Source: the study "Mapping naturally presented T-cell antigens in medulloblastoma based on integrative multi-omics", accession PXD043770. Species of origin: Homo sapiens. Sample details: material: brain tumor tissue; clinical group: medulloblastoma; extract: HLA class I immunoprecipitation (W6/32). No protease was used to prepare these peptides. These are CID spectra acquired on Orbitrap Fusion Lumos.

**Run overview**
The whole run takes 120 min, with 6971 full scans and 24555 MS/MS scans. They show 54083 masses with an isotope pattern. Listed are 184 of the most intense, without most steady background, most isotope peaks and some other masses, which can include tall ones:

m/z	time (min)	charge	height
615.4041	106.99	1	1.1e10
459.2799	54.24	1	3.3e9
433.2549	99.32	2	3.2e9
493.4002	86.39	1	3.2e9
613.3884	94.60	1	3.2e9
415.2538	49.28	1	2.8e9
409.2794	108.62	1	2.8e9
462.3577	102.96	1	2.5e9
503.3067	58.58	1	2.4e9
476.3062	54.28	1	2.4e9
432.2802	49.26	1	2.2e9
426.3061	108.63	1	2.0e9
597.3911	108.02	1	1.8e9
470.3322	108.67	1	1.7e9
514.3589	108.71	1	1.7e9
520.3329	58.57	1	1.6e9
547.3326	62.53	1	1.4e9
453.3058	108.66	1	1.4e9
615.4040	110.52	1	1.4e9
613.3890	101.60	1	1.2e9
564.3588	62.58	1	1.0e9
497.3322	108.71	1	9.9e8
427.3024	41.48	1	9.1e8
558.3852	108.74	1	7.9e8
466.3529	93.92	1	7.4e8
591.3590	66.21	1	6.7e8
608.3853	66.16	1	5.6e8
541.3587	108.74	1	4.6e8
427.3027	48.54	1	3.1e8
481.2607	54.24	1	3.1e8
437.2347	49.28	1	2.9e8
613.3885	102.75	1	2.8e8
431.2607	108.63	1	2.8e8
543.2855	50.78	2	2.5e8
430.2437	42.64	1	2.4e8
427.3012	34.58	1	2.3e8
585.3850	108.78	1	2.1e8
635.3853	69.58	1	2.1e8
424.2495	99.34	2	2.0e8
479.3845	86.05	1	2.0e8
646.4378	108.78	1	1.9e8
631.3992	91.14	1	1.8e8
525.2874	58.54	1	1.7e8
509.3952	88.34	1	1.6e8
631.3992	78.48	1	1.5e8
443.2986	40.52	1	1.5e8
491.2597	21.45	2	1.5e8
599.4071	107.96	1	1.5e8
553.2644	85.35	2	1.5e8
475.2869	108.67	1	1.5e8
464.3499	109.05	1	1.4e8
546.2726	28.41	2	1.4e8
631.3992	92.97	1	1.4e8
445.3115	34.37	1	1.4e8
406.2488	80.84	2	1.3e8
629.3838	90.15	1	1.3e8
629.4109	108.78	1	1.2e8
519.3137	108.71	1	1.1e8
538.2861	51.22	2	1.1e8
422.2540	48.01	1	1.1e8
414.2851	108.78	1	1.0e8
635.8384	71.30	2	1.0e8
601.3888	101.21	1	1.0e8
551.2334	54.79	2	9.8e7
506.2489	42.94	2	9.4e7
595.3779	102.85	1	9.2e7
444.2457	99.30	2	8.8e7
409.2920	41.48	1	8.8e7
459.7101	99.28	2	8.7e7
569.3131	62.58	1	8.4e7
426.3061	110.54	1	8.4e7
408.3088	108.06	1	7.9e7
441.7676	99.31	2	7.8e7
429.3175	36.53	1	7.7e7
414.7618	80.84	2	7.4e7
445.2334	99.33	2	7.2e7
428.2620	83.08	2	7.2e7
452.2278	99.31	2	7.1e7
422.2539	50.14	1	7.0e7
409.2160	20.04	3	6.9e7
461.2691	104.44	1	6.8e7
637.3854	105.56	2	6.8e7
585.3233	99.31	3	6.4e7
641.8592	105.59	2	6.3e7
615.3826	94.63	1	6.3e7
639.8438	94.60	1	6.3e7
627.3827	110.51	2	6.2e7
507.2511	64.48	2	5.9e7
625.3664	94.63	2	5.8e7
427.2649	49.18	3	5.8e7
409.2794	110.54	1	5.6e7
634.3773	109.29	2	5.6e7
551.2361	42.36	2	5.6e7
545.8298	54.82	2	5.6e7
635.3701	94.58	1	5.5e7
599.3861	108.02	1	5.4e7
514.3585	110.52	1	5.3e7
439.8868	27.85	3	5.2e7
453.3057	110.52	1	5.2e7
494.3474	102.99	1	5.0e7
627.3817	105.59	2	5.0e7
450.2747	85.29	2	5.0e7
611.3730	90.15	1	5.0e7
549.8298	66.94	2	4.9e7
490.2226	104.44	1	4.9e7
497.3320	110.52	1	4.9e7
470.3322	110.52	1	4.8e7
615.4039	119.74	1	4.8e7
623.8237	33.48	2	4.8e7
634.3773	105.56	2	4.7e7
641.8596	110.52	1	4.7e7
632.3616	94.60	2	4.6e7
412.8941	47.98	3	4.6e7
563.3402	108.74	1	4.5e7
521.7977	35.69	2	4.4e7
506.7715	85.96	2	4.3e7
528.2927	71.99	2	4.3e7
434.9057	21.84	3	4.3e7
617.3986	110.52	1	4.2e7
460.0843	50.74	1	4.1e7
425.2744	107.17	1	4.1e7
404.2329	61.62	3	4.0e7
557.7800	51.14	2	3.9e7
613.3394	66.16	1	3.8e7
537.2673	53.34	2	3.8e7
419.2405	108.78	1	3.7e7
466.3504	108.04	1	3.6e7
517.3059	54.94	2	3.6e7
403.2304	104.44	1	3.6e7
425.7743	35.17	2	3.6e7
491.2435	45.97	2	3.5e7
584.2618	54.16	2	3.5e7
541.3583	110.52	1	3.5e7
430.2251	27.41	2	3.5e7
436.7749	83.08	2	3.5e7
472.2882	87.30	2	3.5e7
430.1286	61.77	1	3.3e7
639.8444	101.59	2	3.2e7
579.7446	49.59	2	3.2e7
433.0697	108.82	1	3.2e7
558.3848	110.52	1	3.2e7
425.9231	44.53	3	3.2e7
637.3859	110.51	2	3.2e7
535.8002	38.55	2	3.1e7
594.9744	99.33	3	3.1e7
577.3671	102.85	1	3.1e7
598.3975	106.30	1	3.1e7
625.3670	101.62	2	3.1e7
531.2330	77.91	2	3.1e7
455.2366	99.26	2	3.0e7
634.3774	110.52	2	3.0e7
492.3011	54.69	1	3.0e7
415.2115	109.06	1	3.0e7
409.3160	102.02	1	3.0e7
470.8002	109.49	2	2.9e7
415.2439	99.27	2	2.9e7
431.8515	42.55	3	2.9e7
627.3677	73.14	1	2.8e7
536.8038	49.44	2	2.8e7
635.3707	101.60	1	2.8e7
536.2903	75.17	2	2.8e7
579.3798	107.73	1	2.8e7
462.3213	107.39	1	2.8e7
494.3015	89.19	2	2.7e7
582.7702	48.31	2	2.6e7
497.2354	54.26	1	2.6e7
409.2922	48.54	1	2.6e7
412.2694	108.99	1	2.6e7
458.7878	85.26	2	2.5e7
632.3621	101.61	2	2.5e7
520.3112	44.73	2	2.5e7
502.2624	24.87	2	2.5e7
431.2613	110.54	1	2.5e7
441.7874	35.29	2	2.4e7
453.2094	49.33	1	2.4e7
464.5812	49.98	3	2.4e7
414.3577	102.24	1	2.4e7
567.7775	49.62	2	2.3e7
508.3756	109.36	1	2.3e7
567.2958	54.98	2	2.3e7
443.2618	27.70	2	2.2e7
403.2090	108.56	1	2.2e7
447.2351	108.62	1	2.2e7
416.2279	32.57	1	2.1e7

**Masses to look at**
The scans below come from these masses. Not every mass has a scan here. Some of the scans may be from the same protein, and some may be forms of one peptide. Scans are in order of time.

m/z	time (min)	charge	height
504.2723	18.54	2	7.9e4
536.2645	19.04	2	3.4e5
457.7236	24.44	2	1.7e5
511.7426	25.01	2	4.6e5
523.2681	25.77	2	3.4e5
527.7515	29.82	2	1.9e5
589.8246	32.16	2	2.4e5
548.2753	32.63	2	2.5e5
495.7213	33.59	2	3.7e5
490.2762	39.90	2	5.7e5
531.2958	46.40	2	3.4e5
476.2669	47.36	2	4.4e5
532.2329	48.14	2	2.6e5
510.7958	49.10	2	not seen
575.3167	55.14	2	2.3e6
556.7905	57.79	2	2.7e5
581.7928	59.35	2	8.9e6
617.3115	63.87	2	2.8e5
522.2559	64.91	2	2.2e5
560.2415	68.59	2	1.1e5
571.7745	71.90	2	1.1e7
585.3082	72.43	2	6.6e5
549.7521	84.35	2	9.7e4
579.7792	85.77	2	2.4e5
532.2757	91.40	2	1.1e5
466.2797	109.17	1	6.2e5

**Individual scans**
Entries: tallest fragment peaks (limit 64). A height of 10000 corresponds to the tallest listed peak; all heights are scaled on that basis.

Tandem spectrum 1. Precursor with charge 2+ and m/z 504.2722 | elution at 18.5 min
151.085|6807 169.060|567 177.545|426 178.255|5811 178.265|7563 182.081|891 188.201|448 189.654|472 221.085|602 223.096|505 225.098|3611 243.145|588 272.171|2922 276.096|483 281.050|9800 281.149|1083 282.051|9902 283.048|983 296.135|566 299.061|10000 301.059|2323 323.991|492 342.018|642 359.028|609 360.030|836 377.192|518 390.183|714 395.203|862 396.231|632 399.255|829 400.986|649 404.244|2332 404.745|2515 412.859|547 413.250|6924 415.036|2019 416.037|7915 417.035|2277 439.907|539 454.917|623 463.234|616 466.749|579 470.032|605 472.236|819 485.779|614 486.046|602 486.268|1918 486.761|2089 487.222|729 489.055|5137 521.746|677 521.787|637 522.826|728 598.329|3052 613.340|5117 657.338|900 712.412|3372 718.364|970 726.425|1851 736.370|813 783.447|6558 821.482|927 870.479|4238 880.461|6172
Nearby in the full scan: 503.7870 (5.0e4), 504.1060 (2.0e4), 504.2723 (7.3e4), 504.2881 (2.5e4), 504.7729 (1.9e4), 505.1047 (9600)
Annotation:
- y2 +PR, 272.171
- y6, 613.340
- y7 +V, 712.412
- y8 +A, 783.447
- y9 +S, 870.479
- b2 +HS, 225.098
- b3 +A, 296.135
- b4 +V, 395.203
- b8, 736.370
- b4-H2O, 377.192
- b8-H2O, 718.364
Match: HSAVGQGVPR (confidence 99%)
From: TBC1 domain family member 1 (TBC1D1, Q86TI0)

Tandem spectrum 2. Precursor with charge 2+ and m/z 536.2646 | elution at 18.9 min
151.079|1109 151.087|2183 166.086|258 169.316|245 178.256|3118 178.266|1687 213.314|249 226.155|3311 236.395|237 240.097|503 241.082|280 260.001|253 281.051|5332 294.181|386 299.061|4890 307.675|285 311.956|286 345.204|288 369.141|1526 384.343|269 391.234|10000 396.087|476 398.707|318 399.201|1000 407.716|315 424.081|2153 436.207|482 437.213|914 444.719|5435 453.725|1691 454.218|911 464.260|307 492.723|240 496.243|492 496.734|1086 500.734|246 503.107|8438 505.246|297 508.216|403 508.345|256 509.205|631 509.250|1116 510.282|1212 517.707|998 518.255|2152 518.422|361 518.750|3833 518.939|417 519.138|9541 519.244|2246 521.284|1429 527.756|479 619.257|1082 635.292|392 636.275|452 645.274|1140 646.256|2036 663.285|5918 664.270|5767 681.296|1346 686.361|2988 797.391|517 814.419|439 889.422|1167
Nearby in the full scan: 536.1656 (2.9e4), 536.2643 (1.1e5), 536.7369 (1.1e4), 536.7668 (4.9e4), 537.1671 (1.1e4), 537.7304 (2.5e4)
Annotation:
- y1 +F, 166.086
- y2 +K, 294.181
- y3 +P, 391.234
- y6 +GTH, 686.361
- y7 +Q, 814.419
- y7^2+, 407.716
- b6, 681.296
- b8^2+ +PK, 453.725
- y4-H2O, 510.282
- y7-NH3, 797.391
- y7-H2O^2+, 398.707
- y7-NH3^2+, 399.201
- b2-H2O, 240.097
- b2-NH3, 241.082
- b3-NH3, 369.141
- b6-H2O, 663.285
- b6-NH3, 664.270
- b8-NH3, 889.422
- b8-H2O^2+, 444.719
- precursor-NH3^2+, 527.756
- int. THPK, 464.260
Match: QEQGTHPKF (confidence 99%)
From: Myosin-9 (MYH9, P35579)

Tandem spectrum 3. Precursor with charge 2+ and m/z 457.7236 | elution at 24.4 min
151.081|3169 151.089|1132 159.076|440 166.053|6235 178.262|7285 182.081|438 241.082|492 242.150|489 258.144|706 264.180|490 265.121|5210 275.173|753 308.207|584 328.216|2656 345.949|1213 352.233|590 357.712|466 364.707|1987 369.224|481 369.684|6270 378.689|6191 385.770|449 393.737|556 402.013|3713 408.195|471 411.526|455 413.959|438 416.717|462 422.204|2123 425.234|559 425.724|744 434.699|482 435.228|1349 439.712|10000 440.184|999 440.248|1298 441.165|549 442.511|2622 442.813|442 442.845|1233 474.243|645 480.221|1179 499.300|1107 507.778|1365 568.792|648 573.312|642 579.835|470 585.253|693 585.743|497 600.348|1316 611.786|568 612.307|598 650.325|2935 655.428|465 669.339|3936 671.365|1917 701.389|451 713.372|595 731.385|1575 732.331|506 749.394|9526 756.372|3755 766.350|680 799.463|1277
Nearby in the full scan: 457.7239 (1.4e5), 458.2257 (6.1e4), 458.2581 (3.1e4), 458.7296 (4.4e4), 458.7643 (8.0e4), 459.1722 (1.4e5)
Annotation:
- y1 +M[+15.9949], 166.053
- y2 +V, 265.121
- y4 +GL, 435.228
- y6 +PH, 669.339
- y7 +S, 756.372
- y7^2+, 378.689
- y8^2+ +S, 422.204
- b2 +AS, 159.076
- b5 +SPH, 480.221
- b7 +GL, 650.325
- b8 +V, 749.394
- y7-H2O^2+, 369.684
- b8-H2O, 731.385
- precursor-CH4SO^2+, 425.724
Match: ASSPHGLVM[+15.9949] (confidence 99%)
From: Uncharacterized protein C3orf38 (C3orf38, Q5JPI3)

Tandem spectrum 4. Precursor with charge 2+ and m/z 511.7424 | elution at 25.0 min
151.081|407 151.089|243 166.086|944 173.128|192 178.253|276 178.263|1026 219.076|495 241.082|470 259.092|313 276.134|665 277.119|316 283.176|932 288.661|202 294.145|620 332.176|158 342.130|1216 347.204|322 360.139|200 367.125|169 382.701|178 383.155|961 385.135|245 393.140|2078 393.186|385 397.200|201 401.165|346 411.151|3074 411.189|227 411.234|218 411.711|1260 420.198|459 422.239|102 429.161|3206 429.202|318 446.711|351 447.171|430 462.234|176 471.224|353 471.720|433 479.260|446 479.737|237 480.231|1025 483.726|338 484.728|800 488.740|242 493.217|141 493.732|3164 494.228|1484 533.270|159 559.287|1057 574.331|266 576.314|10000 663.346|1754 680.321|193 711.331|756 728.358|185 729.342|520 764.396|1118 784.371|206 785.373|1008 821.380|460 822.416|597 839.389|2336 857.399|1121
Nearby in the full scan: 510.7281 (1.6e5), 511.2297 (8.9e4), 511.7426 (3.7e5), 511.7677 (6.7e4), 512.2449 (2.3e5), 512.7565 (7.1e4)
Annotation:
- y1 +F, 166.086
- y2 +Q, 294.145
- y3 +K, 422.239
- y4 +G, 479.260
- y5 +P, 576.314
- y5^2+, 288.661
- y6 +S, 663.346
- y6^2+, 332.176
- y7 +T, 764.396
- y7^2+, 382.701
- b2 +EE, 259.092
- b3 +T, 360.139
- b4 +S, 447.171
- b7 +PGK, 729.342
- b8 +Q, 857.399
- b8^2+, 429.202
- y2-H2O, 276.134
- y2-NH3, 277.119
- y4-NH3, 462.234
- y5-NH3, 559.287
- b2-H2O, 241.082
- b3-H2O, 342.130
- b4-H2O, 429.161
- b7-H2O, 711.331
- b8-H2O, 839.389
- b8-H2O^2+, 420.198
- int. PGK, 283.176
- int. PGKQ, 411.234
Match: EETSPGKQF (confidence 99%)
From: Trinucleotide repeat-containing gene 18 protein (TNRC18, O15417)

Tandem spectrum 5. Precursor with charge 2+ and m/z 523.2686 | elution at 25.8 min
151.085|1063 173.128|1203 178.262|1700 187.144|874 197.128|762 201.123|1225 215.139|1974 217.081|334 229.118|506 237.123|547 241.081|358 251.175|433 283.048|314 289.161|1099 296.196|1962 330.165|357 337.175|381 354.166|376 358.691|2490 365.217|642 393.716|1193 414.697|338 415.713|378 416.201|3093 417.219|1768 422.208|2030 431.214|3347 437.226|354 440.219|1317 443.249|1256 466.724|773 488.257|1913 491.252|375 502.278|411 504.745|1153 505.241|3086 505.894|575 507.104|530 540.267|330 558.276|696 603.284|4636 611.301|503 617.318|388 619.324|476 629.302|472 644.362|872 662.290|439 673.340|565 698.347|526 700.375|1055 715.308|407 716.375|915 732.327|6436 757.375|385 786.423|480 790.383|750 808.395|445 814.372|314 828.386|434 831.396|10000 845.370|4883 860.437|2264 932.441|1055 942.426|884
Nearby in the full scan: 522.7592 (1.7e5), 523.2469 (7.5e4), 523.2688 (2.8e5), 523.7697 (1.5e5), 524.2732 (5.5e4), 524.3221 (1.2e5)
Annotation:
- y2 +NR, 289.161
- y3 +Q, 417.219
- y4 +A, 488.257
- y5 +D, 603.284
- y6 +E, 732.327
- y7 +V, 831.396
- y7^2+, 416.201
- y8 +T, 932.441
- y8^2+, 466.724
- b2 +IT, 215.139
- b4 +VE, 443.249
- b5 +D, 558.276
- b7 +AQ, 757.375
- y7-NH3, 814.372
- b2-H2O, 197.128
- b3-H2O, 296.196
- b5-H2O, 540.267
- b6-H2O, 611.301
- a2, 187.144
- int. TV-CO, 173.128
- int. TV, 201.123
- int. VE, 229.118
- int. TVE, 330.165
Match: ITVEDAQNR (confidence 99%)
From: KH domain-containing RNA-binding protein QKI (QKI, Q96PU8)

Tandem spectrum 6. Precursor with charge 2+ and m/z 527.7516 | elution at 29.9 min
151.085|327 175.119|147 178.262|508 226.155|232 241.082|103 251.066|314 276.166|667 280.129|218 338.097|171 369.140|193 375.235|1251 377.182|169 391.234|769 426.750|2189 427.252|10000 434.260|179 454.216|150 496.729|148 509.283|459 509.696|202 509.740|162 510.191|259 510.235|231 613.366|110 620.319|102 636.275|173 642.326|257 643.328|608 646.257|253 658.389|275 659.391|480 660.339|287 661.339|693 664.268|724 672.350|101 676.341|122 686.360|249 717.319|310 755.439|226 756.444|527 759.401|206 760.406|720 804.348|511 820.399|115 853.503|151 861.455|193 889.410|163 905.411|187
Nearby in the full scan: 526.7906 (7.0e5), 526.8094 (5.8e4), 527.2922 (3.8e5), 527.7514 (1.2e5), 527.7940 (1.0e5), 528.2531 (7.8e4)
Against scan 2, the neutral mass is about 17.03 Da lighter. The peaks in common include scan 2's y3 and y6. Shifted by that mass: that scan's b6 to 664.268.
Annotation:
- y3 +PKF, 391.234
- y6 +GTH, 686.360
- b2 +[-17.0265]-QE, 241.082
- b3 +Q, 369.140
- b6 +GTH, 664.268
- b8 +PK, 889.410
- b6-H2O, 646.257
- a6, 636.275
Match: [-17.0265]-QEQGTHPKF (confidence 90%)
From: Myosin-9 (MYH9, P35579)

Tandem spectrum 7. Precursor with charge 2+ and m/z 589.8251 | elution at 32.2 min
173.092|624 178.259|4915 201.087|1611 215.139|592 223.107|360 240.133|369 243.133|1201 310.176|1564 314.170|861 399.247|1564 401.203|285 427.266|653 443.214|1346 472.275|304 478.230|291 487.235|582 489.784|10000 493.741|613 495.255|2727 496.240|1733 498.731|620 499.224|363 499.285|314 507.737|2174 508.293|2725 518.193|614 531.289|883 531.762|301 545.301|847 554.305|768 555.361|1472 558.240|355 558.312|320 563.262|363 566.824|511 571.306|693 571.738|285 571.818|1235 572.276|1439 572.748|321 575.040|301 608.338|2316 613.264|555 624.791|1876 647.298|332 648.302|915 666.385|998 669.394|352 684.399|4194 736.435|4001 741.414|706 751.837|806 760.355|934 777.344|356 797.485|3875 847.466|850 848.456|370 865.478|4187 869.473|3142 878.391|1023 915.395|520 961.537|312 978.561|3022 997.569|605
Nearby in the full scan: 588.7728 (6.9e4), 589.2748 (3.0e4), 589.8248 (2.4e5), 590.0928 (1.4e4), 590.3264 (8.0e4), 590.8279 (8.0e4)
Annotation:
- y2 +KY, 310.176
- y4 +GQ, 495.255
- y5 +L, 608.338
- y6 +K, 736.435
- y7 +E, 865.478
- y8 +I, 978.561
- y8^2+, 489.784
- y9^2+ +E, 554.305
- b2 +AE, 201.087
- b3 +I, 314.170
- b4 +E, 443.214
- b5 +K, 571.306
- b6 +L, 684.399
- b7 +G, 741.414
- b8 +Q, 869.473
- b9 +K, 997.569
- b9^2+, 499.285
- y4-NH3, 478.230
- y7-H2O, 847.466
- y7-NH3, 848.456
- y8-NH3, 961.537
- y9-H2O^2+, 545.301
- b6-H2O, 666.385
- a2, 173.092
- int. EI-CO, 215.139
- int. EI, 243.133
- int. KLGQ, 427.266
Match: AEIEKLGQKY (confidence 99%)
From: rRNA-processing protein FCF1 homolog (FCF1, Q9Y324)

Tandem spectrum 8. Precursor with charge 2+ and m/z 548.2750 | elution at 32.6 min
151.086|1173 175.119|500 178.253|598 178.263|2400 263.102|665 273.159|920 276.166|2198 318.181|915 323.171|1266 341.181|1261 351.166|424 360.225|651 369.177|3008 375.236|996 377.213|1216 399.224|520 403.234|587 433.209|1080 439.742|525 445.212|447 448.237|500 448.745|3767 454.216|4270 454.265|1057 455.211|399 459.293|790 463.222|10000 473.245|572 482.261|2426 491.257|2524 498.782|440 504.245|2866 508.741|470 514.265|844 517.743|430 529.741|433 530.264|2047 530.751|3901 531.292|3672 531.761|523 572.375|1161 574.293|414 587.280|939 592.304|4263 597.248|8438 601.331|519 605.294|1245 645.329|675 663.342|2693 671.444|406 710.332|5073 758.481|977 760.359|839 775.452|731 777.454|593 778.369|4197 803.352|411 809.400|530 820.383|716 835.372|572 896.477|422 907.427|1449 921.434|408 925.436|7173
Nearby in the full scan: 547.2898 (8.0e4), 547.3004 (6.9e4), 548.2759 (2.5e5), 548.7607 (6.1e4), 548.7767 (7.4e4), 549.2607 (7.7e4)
Annotation:
- y1 +R, 175.119
- y2 +T, 276.166
- y3 +T, 377.213
- y4 +N, 491.257
- y5 +T, 592.304
- y6 +A, 663.342
- y7 +D, 778.369
- y8 +F, 925.436
- y8^2+, 463.222
- b3 +AVF, 318.181
- b4 +D, 433.209
- b5 +A, 504.245
- b6 +T, 605.294
- b8 +NT, 820.383
- b9 +T, 921.434
- y4-H2O, 473.245
- y5-H2O, 574.293
- y6-H2O, 645.329
- y6-H2O^2+, 323.171
- y7-H2O, 760.359
- y8-H2O, 907.427
- y8-H2O^2+, 454.216
- b6-H2O, 587.280
- b8-NH3, 803.352
- int. FD, 263.102
Match: AVFDATNTTR (confidence 99%)
From: 6-phosphofructo-2-kinase/fructose-2,6-bisphosphatase 3 (PFKFB3, Q16875) (or a close relative)

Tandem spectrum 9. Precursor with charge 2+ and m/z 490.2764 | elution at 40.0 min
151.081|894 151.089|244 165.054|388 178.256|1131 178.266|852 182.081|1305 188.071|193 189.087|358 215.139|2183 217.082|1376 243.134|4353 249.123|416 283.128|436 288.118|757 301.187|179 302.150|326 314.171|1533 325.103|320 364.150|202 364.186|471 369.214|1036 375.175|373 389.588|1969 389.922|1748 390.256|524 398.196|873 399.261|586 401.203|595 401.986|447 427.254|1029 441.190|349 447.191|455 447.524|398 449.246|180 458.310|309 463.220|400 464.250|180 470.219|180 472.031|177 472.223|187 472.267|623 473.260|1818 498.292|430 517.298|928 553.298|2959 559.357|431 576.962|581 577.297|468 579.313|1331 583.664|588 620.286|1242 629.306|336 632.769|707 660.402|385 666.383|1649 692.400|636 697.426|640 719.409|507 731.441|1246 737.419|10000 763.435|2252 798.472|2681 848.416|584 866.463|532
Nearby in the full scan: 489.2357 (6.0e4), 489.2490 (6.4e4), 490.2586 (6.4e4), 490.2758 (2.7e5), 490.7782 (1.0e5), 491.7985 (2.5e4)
Annotation:
- y1 +Y, 182.081
- y2 +T, 283.128
- y5 +AKA, 553.298
- y6 +L, 666.383
- y7 +A, 737.419
- y7^2+, 369.214
- y8 +E, 866.463
- b2 +IE, 243.134
- b3 +A, 314.171
- b4 +L, 427.254
- b5 +A, 498.292
- b7 +KA, 697.426
- b8 +T, 798.472
- y4-H2O, 464.250
- y7-H2O, 719.409
- a2, 215.139
- a4, 399.261
- int. KAT, 301.187
Match: IEALAKATY (confidence 75%); or LEALAKATY (confidence 25%)
The I/L forms fit the peaks equally well.
From: Myosin-9 (MYH9, P35579) (or a close relative)

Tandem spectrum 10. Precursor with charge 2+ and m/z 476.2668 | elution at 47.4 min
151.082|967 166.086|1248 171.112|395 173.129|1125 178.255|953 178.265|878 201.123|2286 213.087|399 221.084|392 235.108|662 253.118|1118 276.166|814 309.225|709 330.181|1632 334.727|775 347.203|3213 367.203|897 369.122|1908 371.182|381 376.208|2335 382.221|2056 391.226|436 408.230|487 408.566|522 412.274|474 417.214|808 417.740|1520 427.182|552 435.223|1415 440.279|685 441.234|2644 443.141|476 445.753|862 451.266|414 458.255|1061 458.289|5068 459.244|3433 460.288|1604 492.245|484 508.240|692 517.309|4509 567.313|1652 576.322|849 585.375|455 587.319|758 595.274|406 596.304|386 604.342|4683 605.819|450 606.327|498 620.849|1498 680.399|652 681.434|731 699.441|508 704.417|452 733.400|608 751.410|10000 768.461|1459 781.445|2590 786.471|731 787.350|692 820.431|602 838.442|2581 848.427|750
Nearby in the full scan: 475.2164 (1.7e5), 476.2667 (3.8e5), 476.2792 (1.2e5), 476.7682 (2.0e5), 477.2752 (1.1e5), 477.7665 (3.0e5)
Annotation:
- y2 +TR, 276.166
- y3 +A, 347.203
- y4 +I, 460.288
- y5 +G, 517.309
- y6 +S, 604.342
- y7 +F, 751.410
- y7^2+, 376.208
- y8 +S, 838.442
- b2 +IS, 201.123
- b4 +FS, 435.223
- b5 +G, 492.245
- y7-H2O, 733.400
- y7-H2O^2+, 367.203
- y8-H2O, 820.431
- b3-H2O, 330.181
- b4-H2O, 417.214
- b6-H2O, 587.319
- a2, 173.129
- int. SF, 235.108
Match: ISFSGIATR (confidence 99%)
From: Deoxynucleotidyltransferase terminal-interacting protein 2 (DNTTIP2, Q5QJE6)
Likely also present: VATIKSVSF/2 at m/z 476.28, with y1 166.086, b2 171.112, y2 253.118, y5 567.313, y6 680.399, b7 699.441, y7 781.445, b8 786.471

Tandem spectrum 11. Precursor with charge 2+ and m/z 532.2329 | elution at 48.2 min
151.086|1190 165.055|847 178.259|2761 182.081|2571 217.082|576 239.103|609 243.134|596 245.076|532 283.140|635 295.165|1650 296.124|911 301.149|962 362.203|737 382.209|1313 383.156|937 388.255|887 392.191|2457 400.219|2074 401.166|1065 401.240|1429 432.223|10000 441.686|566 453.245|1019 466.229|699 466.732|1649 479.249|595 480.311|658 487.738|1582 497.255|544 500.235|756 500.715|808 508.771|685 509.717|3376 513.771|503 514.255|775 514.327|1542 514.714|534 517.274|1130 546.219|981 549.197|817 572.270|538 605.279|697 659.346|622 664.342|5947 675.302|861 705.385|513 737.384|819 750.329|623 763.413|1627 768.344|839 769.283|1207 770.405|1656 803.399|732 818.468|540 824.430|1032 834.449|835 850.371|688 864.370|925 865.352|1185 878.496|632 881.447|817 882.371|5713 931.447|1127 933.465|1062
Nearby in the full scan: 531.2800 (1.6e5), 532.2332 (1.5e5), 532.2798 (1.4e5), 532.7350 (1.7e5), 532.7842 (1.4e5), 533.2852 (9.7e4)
Annotation:
- y1 +Y, 182.081
- y2 +N, 296.124
- y4 +SY, 546.219
- b6, 605.279
- b7 +Y, 768.344
- b5-H2O, 500.235
- b7-H2O, 750.329
- b8-H2O, 864.370
- b8-NH3, 865.352
Match: TTLSDSYNY (confidence 99%)
From: Zinc finger FYVE domain-containing protein 16 (ZFYVE16, Q7Z3T8)

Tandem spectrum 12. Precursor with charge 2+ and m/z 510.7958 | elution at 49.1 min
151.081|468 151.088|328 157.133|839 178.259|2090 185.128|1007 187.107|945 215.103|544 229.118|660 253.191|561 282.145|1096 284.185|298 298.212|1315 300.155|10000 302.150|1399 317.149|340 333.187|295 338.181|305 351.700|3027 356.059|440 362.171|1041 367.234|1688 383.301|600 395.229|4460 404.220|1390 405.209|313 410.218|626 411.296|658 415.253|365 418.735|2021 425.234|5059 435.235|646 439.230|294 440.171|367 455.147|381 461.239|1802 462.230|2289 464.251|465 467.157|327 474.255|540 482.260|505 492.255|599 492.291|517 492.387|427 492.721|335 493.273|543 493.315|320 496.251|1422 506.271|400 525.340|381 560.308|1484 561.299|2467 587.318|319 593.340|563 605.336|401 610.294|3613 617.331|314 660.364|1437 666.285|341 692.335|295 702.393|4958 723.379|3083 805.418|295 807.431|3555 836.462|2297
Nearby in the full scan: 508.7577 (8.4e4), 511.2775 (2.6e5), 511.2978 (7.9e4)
Annotation:
- y2 +YR, 338.181
- y3 +T, 439.230
- y4 +G, 496.251
- y5 +N, 610.294
- y6 +L, 723.379
- y7 +I, 836.462
- y7^2+, 418.735
- b2 +LA, 185.128
- b3 +I, 298.212
- b4 +L, 411.296
- b5 +N, 525.340
- y7-NH3^2+, 410.218
- a2, 157.133
- a4, 383.301
Match: LAILNGTYR (confidence 99%)
From: KH domain-containing RNA-binding protein QKI (QKI, Q96PU8)

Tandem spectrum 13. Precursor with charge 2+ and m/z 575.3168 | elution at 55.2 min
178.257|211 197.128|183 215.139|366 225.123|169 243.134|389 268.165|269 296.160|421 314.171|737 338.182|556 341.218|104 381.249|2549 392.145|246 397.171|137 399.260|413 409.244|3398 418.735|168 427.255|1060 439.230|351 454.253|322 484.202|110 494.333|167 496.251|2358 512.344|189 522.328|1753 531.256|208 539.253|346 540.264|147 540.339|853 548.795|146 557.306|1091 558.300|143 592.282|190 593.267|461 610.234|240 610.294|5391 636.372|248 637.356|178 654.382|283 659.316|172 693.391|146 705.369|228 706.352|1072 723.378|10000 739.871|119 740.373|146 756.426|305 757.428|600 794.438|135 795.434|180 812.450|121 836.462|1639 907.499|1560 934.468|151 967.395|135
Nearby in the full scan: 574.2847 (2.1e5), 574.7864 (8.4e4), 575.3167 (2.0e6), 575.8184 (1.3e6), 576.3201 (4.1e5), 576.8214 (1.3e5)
Relative to scan 12, the neutral mass is about 129.04 Da heavier. Shared peaks include that scan's y2, y3, y4, y5, y6, y7 and y7^2+. Shifted by that mass: scan 12's b2 to 314.171 (b3 here), b3 to 427.255 (b4 here), b4 to 540.339 (b5 here), b5 to 654.382 (b6 here).
Annotation:
- y2 +YR, 338.182
- y3 +T, 439.230
- y4 +G, 496.251
- y5 +N, 610.294
- y6 +L, 723.378
- y7 +I, 836.462
- y7^2+, 418.735
- y8 +A, 907.499
- y8^2+, 454.253
- b2 +EL, 243.134
- b3 +A, 314.171
- b4 +I, 427.255
- b5 +L, 540.339
- b6 +N, 654.382
- b8 +GT, 812.450
- y5-H2O, 592.282
- y5-NH3, 593.267
- y6-H2O, 705.369
- y6-NH3, 706.352
- b2-H2O, 225.123
- b3-H2O, 296.160
- b4-H2O, 409.244
- b5-H2O, 522.328
- b6-H2O, 636.372
- b6-NH3, 637.356
- b7-H2O, 693.391
- b8-H2O, 794.438
- a2, 215.139
- a4, 399.260
- a5, 512.344
- int. ILN, 341.218
Match: ELAILNGTYR (confidence 99%)
From: KH domain-containing RNA-binding protein QKI (QKI, Q96PU8)

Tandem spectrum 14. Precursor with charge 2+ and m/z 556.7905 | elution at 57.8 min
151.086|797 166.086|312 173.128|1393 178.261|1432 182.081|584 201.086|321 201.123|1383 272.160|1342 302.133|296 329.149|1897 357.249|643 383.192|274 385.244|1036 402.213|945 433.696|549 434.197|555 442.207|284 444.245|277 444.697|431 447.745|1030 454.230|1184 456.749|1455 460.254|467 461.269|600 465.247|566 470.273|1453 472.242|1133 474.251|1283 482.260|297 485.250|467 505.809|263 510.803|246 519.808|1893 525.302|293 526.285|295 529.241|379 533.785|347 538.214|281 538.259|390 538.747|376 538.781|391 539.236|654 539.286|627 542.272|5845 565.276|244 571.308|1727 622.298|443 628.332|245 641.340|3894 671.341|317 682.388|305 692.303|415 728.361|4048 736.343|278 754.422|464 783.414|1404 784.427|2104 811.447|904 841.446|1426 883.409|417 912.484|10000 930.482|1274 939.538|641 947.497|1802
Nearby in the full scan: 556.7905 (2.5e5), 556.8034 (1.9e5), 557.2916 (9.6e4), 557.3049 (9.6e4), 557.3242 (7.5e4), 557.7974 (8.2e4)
Annotation:
- y1 +F, 166.086
- y2 +Y, 329.149
- y3 +R, 485.250
- y4 +G, 542.272
- y5 +V, 641.340
- y6 +L, 754.422
- y7 +G, 811.447
- y8 +T, 912.484
- y8^2+, 456.749
- b2 +AE, 201.086
- b3 +T, 302.133
- b5 +GL, 472.242
- b6 +V, 571.308
- b7 +G, 628.332
- b8 +R, 784.427
- b9 +Y, 947.497
- b9^2+, 474.251
- y8-H2O^2+, 447.745
- b5-H2O, 454.230
- b9-H2O^2+, 465.247
- a5, 444.245
- int. TGL, 272.160
Match: AETGLVGRYF (confidence 99%)
From: Protocadherin gamma-C3 (PCDHGC3, Q9UN70)

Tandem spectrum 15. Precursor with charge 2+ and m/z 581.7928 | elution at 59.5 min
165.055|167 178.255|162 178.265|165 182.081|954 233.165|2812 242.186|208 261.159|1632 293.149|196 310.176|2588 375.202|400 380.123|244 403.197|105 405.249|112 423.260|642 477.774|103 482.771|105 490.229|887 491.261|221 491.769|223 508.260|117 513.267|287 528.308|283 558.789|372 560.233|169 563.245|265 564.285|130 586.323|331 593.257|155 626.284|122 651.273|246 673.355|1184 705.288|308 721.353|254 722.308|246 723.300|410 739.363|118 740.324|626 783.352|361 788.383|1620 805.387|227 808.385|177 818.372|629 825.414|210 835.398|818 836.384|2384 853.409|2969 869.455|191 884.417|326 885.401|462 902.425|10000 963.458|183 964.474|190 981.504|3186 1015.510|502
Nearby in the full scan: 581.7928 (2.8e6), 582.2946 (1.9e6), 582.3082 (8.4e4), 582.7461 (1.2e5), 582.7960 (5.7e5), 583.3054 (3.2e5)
Annotation:
- y1 +Y, 182.081
- y2 +K, 310.176
- y3 +L, 423.260
- y4 +Y, 586.323
- y5 +S, 673.355
- y6 +D, 788.383
- y7 +N, 902.425
- y8 +L, 1015.510
- y8^2+, 508.260
- b2 +FL, 261.159
- b3 +N, 375.202
- b4 +D, 490.229
- b6 +SY, 740.324
- b7 +L, 853.409
- b8 +K, 981.504
- b8^2+, 491.261
- y2-NH3, 293.149
- y3-H2O, 405.249
- y7-H2O, 884.417
- y7-NH3, 885.401
- b5-NH3, 560.233
- b6-H2O, 722.308
- b6-NH3, 723.300
- b7-H2O, 835.398
- b7-NH3, 836.384
- b8-NH3, 964.474
- a2, 233.165
- a7, 825.414
- int. LK, 242.186
Match: FLNDSYLKY (confidence 99%)
From: Cohesin subunit SA-2 (STAG2, Q8N3U4) (or a close relative)

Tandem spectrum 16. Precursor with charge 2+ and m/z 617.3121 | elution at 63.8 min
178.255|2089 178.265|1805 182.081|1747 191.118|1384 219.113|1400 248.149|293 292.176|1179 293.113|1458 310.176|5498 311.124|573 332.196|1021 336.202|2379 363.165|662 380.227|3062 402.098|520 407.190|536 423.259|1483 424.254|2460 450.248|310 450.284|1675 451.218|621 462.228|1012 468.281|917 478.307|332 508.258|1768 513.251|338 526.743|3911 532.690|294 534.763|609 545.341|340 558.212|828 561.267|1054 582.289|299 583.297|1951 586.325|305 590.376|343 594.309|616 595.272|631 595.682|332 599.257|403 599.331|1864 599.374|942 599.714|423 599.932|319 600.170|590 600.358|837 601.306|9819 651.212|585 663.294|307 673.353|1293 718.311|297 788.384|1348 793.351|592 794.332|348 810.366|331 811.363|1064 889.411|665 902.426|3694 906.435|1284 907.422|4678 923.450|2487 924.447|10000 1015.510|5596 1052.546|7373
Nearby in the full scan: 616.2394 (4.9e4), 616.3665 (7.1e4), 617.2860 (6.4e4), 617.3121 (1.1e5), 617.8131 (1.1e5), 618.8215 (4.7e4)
Relative to scan 15, the neutral mass is about 71.04 Da heavier. Recurring here: that scan's y2, y3, y4, y5, y6, y7, y8 and y8^2+. Shifted by that mass: scan 15's b2 to 332.196 (b3 here), b4 to 561.267 (b5 here), b6 to 811.363 (b7 here), b7 to 924.447 (b8 here), b8 to 1052.546 (b9 here).
Annotation:
- y1 +Y, 182.081
- y2 +K, 310.176
- y3 +L, 423.259
- y4 +Y, 586.325
- y5 +S, 673.353
- y6 +D, 788.384
- y7 +N, 902.426
- y8 +L, 1015.510
- y8^2+, 508.258
- b2 +AF, 219.113
- b3 +L, 332.196
- b5 +ND, 561.267
- b7 +SY, 811.363
- b8 +L, 924.447
- b9 +K, 1052.546
- b7-H2O, 793.351
- b7-NH3, 794.332
- b8-H2O, 906.435
- b8-NH3, 907.422
- a2, 191.118
Match: AFLNDSYLKY (confidence 99%)
From: Cohesin subunit SA-2 (STAG2, Q8N3U4) (or a close relative)

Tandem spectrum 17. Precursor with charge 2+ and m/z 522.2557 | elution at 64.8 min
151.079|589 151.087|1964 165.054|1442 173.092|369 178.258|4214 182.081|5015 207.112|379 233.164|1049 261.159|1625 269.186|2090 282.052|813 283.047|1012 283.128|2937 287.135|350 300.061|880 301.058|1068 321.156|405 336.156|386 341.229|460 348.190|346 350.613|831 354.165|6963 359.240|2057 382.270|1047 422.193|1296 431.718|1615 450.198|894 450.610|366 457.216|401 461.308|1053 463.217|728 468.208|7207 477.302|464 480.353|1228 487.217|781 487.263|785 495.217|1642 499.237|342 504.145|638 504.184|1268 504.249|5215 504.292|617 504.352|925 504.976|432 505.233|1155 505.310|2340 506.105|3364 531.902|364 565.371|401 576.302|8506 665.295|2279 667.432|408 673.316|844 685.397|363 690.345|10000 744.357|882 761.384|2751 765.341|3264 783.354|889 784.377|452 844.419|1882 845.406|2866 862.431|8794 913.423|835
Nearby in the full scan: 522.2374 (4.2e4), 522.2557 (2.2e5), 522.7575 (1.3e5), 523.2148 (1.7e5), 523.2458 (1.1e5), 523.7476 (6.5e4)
Annotation:
- y1 +Y, 182.081
- y2 +T, 283.128
- y3 +A, 354.165
- y4 +N, 468.208
- y7 +SDL, 783.354
- b2 +IF, 261.159
- b3 +S, 348.190
- b4 +D, 463.217
- b5 +L, 576.302
- b6 +N, 690.345
- b7 +A, 761.384
- b8 +T, 862.431
- y3-H2O, 336.156
- y4-H2O, 450.198
- y7-H2O, 765.341
- b6-NH3, 673.316
- b7-NH3, 744.357
- b8-H2O, 844.419
- b8-NH3, 845.406
- a2, 233.164
- int. AT, 173.092
- int. NAT, 287.135
Match: IFSDLNATY (confidence 99%)
From: U2 snRNP-associated SURP motif-containing protein (U2SURP, O15042)

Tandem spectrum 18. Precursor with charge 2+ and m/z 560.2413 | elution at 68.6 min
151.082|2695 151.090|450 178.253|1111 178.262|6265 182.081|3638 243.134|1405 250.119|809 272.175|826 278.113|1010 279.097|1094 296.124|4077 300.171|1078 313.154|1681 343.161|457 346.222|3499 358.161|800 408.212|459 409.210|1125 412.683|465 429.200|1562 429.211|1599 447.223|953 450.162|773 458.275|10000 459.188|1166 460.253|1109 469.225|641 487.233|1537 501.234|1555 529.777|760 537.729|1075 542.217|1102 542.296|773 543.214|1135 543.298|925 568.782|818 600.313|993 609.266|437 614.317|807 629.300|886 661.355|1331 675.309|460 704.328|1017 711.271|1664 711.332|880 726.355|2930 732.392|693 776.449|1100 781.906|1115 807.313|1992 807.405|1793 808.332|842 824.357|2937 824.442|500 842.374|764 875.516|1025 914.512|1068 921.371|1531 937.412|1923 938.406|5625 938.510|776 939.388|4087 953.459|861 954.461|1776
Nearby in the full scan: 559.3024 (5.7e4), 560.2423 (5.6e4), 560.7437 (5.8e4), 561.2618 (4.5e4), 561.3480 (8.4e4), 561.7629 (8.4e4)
Annotation:
- y1 +Y, 182.081
- y2 +N, 296.124
- y3 +L, 409.210
- y7, 842.374
- b2 +NY, 278.113
- b4 +GD, 450.162
- b6 +NF, 711.271
- b7 +L, 824.357
- b8 +N, 938.406
- y2-NH3, 279.097
- b8-NH3, 921.371
- a2, 250.119
Match: NYGDNFLNY (confidence 99%)
From: Zinc finger protein 525 (ZNF525, Q8N782)

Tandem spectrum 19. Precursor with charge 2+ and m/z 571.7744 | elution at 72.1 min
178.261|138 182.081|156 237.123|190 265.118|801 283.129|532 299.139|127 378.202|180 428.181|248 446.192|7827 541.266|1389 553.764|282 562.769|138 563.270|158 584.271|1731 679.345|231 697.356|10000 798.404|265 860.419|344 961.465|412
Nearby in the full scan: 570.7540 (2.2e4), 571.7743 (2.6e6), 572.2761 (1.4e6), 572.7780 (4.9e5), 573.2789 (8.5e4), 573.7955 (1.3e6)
Annotation:
- y1 +Y, 182.081
- y2 +T, 283.129
- y3 +Y, 446.192
- b5, 584.271
- b6 +I, 697.356
- b7 +Y, 860.419
- b8 +T, 961.465
- y2-H2O, 265.118
- y3-H2O, 428.181
- y4-H2O, 541.266
- y7-H2O, 798.404
- b6-H2O, 679.345
- a2, 299.139
- precursor-H2O^2+, 562.769
- int. IYT, 378.202
- precursor-H2O^2+ iso1, 563.270
Match: YYSGLIYTY (confidence 99%)
From: Myosin-9 (MYH9, P35579) (or a close relative)

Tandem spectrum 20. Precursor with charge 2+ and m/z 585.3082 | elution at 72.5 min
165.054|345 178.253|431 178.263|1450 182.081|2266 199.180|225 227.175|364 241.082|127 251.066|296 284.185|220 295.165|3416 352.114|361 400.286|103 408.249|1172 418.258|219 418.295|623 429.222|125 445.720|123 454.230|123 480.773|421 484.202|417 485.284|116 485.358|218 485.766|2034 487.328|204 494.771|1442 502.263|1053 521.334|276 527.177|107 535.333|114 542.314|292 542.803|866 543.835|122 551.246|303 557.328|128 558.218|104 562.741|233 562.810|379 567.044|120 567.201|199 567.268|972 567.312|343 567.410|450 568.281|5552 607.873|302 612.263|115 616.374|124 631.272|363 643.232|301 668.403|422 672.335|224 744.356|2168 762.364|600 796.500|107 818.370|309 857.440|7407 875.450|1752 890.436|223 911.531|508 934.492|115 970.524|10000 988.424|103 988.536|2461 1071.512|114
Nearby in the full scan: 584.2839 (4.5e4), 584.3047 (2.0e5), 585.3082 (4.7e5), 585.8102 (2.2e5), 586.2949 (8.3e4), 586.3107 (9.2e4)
Annotation:
- y1 +Y, 182.081
- y2 +L, 295.165
- y3 +L, 408.249
- y4 +L, 521.334
- y5 +F, 668.403
- y6 +K, 796.500
- y7 +D, 911.531
- b6, 762.364
- b7 +L, 875.450
- b8 +L, 988.536
- b8^2+, 494.771
- b2-H2O, 241.082
- b4-H2O, 484.202
- b5-H2O, 631.272
- b6-H2O, 744.356
- b7-H2O, 857.440
- b7-H2O^2+, 429.222
- b8-H2O, 970.524
- b8-H2O^2+, 485.766
- int. LL-CO, 199.180
- int. LL, 227.175
- int. FLLL, 487.328
Match: EEDKFLLLY (confidence 99%)
From: Probable ATP-dependent RNA helicase DDX56 (DDX56, Q9NY93)

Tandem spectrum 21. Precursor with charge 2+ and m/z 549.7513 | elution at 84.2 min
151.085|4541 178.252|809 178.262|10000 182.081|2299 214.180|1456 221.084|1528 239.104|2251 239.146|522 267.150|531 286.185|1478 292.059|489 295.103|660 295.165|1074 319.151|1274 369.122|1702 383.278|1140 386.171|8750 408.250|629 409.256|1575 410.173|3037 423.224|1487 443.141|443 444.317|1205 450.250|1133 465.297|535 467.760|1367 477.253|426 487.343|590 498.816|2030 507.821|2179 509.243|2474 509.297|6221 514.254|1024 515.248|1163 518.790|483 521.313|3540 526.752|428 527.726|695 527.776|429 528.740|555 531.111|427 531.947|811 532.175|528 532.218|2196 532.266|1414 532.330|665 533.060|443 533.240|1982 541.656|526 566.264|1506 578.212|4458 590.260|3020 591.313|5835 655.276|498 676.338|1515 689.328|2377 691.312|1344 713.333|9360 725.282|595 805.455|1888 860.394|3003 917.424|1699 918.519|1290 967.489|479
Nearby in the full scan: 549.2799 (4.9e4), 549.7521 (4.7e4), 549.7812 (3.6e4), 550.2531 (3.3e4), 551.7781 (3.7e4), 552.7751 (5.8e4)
Annotation:
- y1 +Y, 182.081
- y2 +G, 239.104
- y3 +F, 386.171
- y4 +F, 533.240
- y5 +G, 590.260
- y6 +V, 689.328
- b3 +YVM[+15.9949], 410.173
- b4 +V, 509.243
- b5 +G, 566.264
- b6 +F, 713.333
- b7 +F, 860.394
- b8 +G, 917.424
Match: YVM[+15.9949]VGFFGY (confidence 99%)
From: Solute carrier family 38 member 10 (SLC38A10, Q9HBR0)

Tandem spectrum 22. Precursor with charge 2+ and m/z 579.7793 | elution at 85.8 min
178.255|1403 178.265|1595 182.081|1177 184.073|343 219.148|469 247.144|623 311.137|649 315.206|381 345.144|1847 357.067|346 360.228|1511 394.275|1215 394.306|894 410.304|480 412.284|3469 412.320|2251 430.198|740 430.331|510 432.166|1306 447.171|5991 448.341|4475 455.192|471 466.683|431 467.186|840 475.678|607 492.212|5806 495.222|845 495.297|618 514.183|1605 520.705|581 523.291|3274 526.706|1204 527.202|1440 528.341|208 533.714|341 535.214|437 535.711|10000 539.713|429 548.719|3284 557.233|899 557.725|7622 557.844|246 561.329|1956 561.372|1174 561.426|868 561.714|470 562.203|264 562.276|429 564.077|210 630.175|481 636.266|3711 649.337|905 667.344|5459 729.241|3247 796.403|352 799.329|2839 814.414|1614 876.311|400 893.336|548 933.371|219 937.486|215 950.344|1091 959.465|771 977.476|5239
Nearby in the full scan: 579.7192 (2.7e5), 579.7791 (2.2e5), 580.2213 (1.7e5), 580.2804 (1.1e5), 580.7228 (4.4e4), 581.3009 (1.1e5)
Annotation:
- y1 +Y, 182.081
- y2 +Y, 345.144
- y3 +F, 492.212
- y5 +GS, 636.266
- y6 +Y, 799.329
- b2 +VF, 247.144
- b3 +L, 360.228
- b4 +Y, 523.291
- b6 +GS, 667.344
- b7 +F, 814.414
- b8 +Y, 977.476
- b6-H2O, 649.337
- b7-H2O, 796.403
- b8-H2O, 959.465
- a2, 219.148
- a4, 495.297
- int. YGSF, 455.192
Match: VFLYGSFYY (confidence 99%)
From: Seipin (BSCL2, Q96G97)

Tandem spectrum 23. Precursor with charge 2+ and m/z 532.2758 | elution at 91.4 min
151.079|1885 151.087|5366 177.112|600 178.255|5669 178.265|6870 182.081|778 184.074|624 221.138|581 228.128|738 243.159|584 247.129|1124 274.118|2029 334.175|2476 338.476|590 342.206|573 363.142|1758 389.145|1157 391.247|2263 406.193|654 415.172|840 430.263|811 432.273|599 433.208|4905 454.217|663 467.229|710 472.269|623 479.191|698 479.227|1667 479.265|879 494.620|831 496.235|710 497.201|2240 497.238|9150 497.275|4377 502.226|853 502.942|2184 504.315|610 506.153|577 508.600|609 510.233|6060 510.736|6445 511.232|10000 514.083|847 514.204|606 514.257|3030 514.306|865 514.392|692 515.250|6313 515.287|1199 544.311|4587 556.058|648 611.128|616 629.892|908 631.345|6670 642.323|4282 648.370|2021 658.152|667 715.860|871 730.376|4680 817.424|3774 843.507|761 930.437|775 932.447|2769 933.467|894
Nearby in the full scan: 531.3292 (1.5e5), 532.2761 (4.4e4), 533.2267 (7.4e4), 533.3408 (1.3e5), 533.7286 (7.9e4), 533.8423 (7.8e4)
Annotation:
- y2 +DL, 247.129
- y3 +W, 433.208
- y6 +PLS, 730.376
- b3 +FVS, 334.175
- b5 +PL, 544.311
- b6 +S, 631.345
- b7 +W, 817.424
- b8 +D, 932.447
- y4-H2O, 502.226
- int. SWD, 389.145
Match: FVSPLSWDL (confidence 99%)
From: Phospholipid-transporting ATPase ABCA1 (ABCA1, O95477)

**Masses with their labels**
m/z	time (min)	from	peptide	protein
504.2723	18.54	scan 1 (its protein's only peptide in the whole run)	HSAVGQGVPR	TBC1D1 (rests on one peptide)
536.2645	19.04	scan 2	QEQGTHPKF	MYH9
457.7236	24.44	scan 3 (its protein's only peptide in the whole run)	ASSPHGLVM[+15.9949]	C3orf38 (rests on one peptide)
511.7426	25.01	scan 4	EETSPGKQF	TNRC18
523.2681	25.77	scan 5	ITVEDAQNR	QKI
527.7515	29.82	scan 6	[-17.0265]-QEQGTHPKF	MYH9
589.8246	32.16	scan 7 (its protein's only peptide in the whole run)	AEIEKLGQKY	FCF1 (rests on one peptide)
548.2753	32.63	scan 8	AVFDATNTTR	PFKFB3 (or a close relative)
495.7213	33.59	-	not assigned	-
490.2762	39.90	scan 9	IEALAKATY (I or L uncertain)	MYH9 (or a close relative)
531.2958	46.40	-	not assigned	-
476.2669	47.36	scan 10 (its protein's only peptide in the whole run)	ISFSGIATR	DNTTIP2 (rests on one peptide)
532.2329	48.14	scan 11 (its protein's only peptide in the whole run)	TTLSDSYNY	ZFYVE16 (rests on one peptide)
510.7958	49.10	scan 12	LAILNGTYR	QKI
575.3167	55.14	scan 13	ELAILNGTYR	QKI
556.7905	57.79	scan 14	AETGLVGRYF	PCDHGC3
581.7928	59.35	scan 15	FLNDSYLKY	STAG2 (or a close relative)
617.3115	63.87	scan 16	AFLNDSYLKY	STAG2 (or a close relative)
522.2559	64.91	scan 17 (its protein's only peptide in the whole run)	IFSDLNATY	U2SURP (rests on one peptide)
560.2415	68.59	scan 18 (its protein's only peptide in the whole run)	NYGDNFLNY	ZNF525 (rests on one peptide)
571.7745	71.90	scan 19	YYSGLIYTY	MYH9 (or a close relative)
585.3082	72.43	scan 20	EEDKFLLLY	DDX56
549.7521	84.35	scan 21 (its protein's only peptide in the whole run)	YVM[+15.9949]VGFFGY	SLC38A10 (rests on one peptide)
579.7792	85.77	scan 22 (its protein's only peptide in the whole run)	VFLYGSFYY	BSCL2 (rests on one peptide)
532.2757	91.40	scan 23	FVSPLSWDL	ABCA1
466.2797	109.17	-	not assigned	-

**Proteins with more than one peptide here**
- Scans 2, 6, 9 and 19: 3 peptides of Myosin-9 (MYH9, P35579). These scans cover residues 105-113, 414-422 and 548-556 of its 1960 residues. 2 of the peptides could also come from a close relative.
- Scans 5, 12 and 13: 3 peptides of KH domain-containing RNA-binding protein QKI (QKI, Q96PU8). These scans cover residues 155-163 and 196-205 of its 341 residues.
- Scans 15 and 16: 2 peptides of Cohesin subunit SA-2 (STAG2, Q8N3U4). These scans cover residues 322-331 of its 1231 residues. Each could also come from a close relative.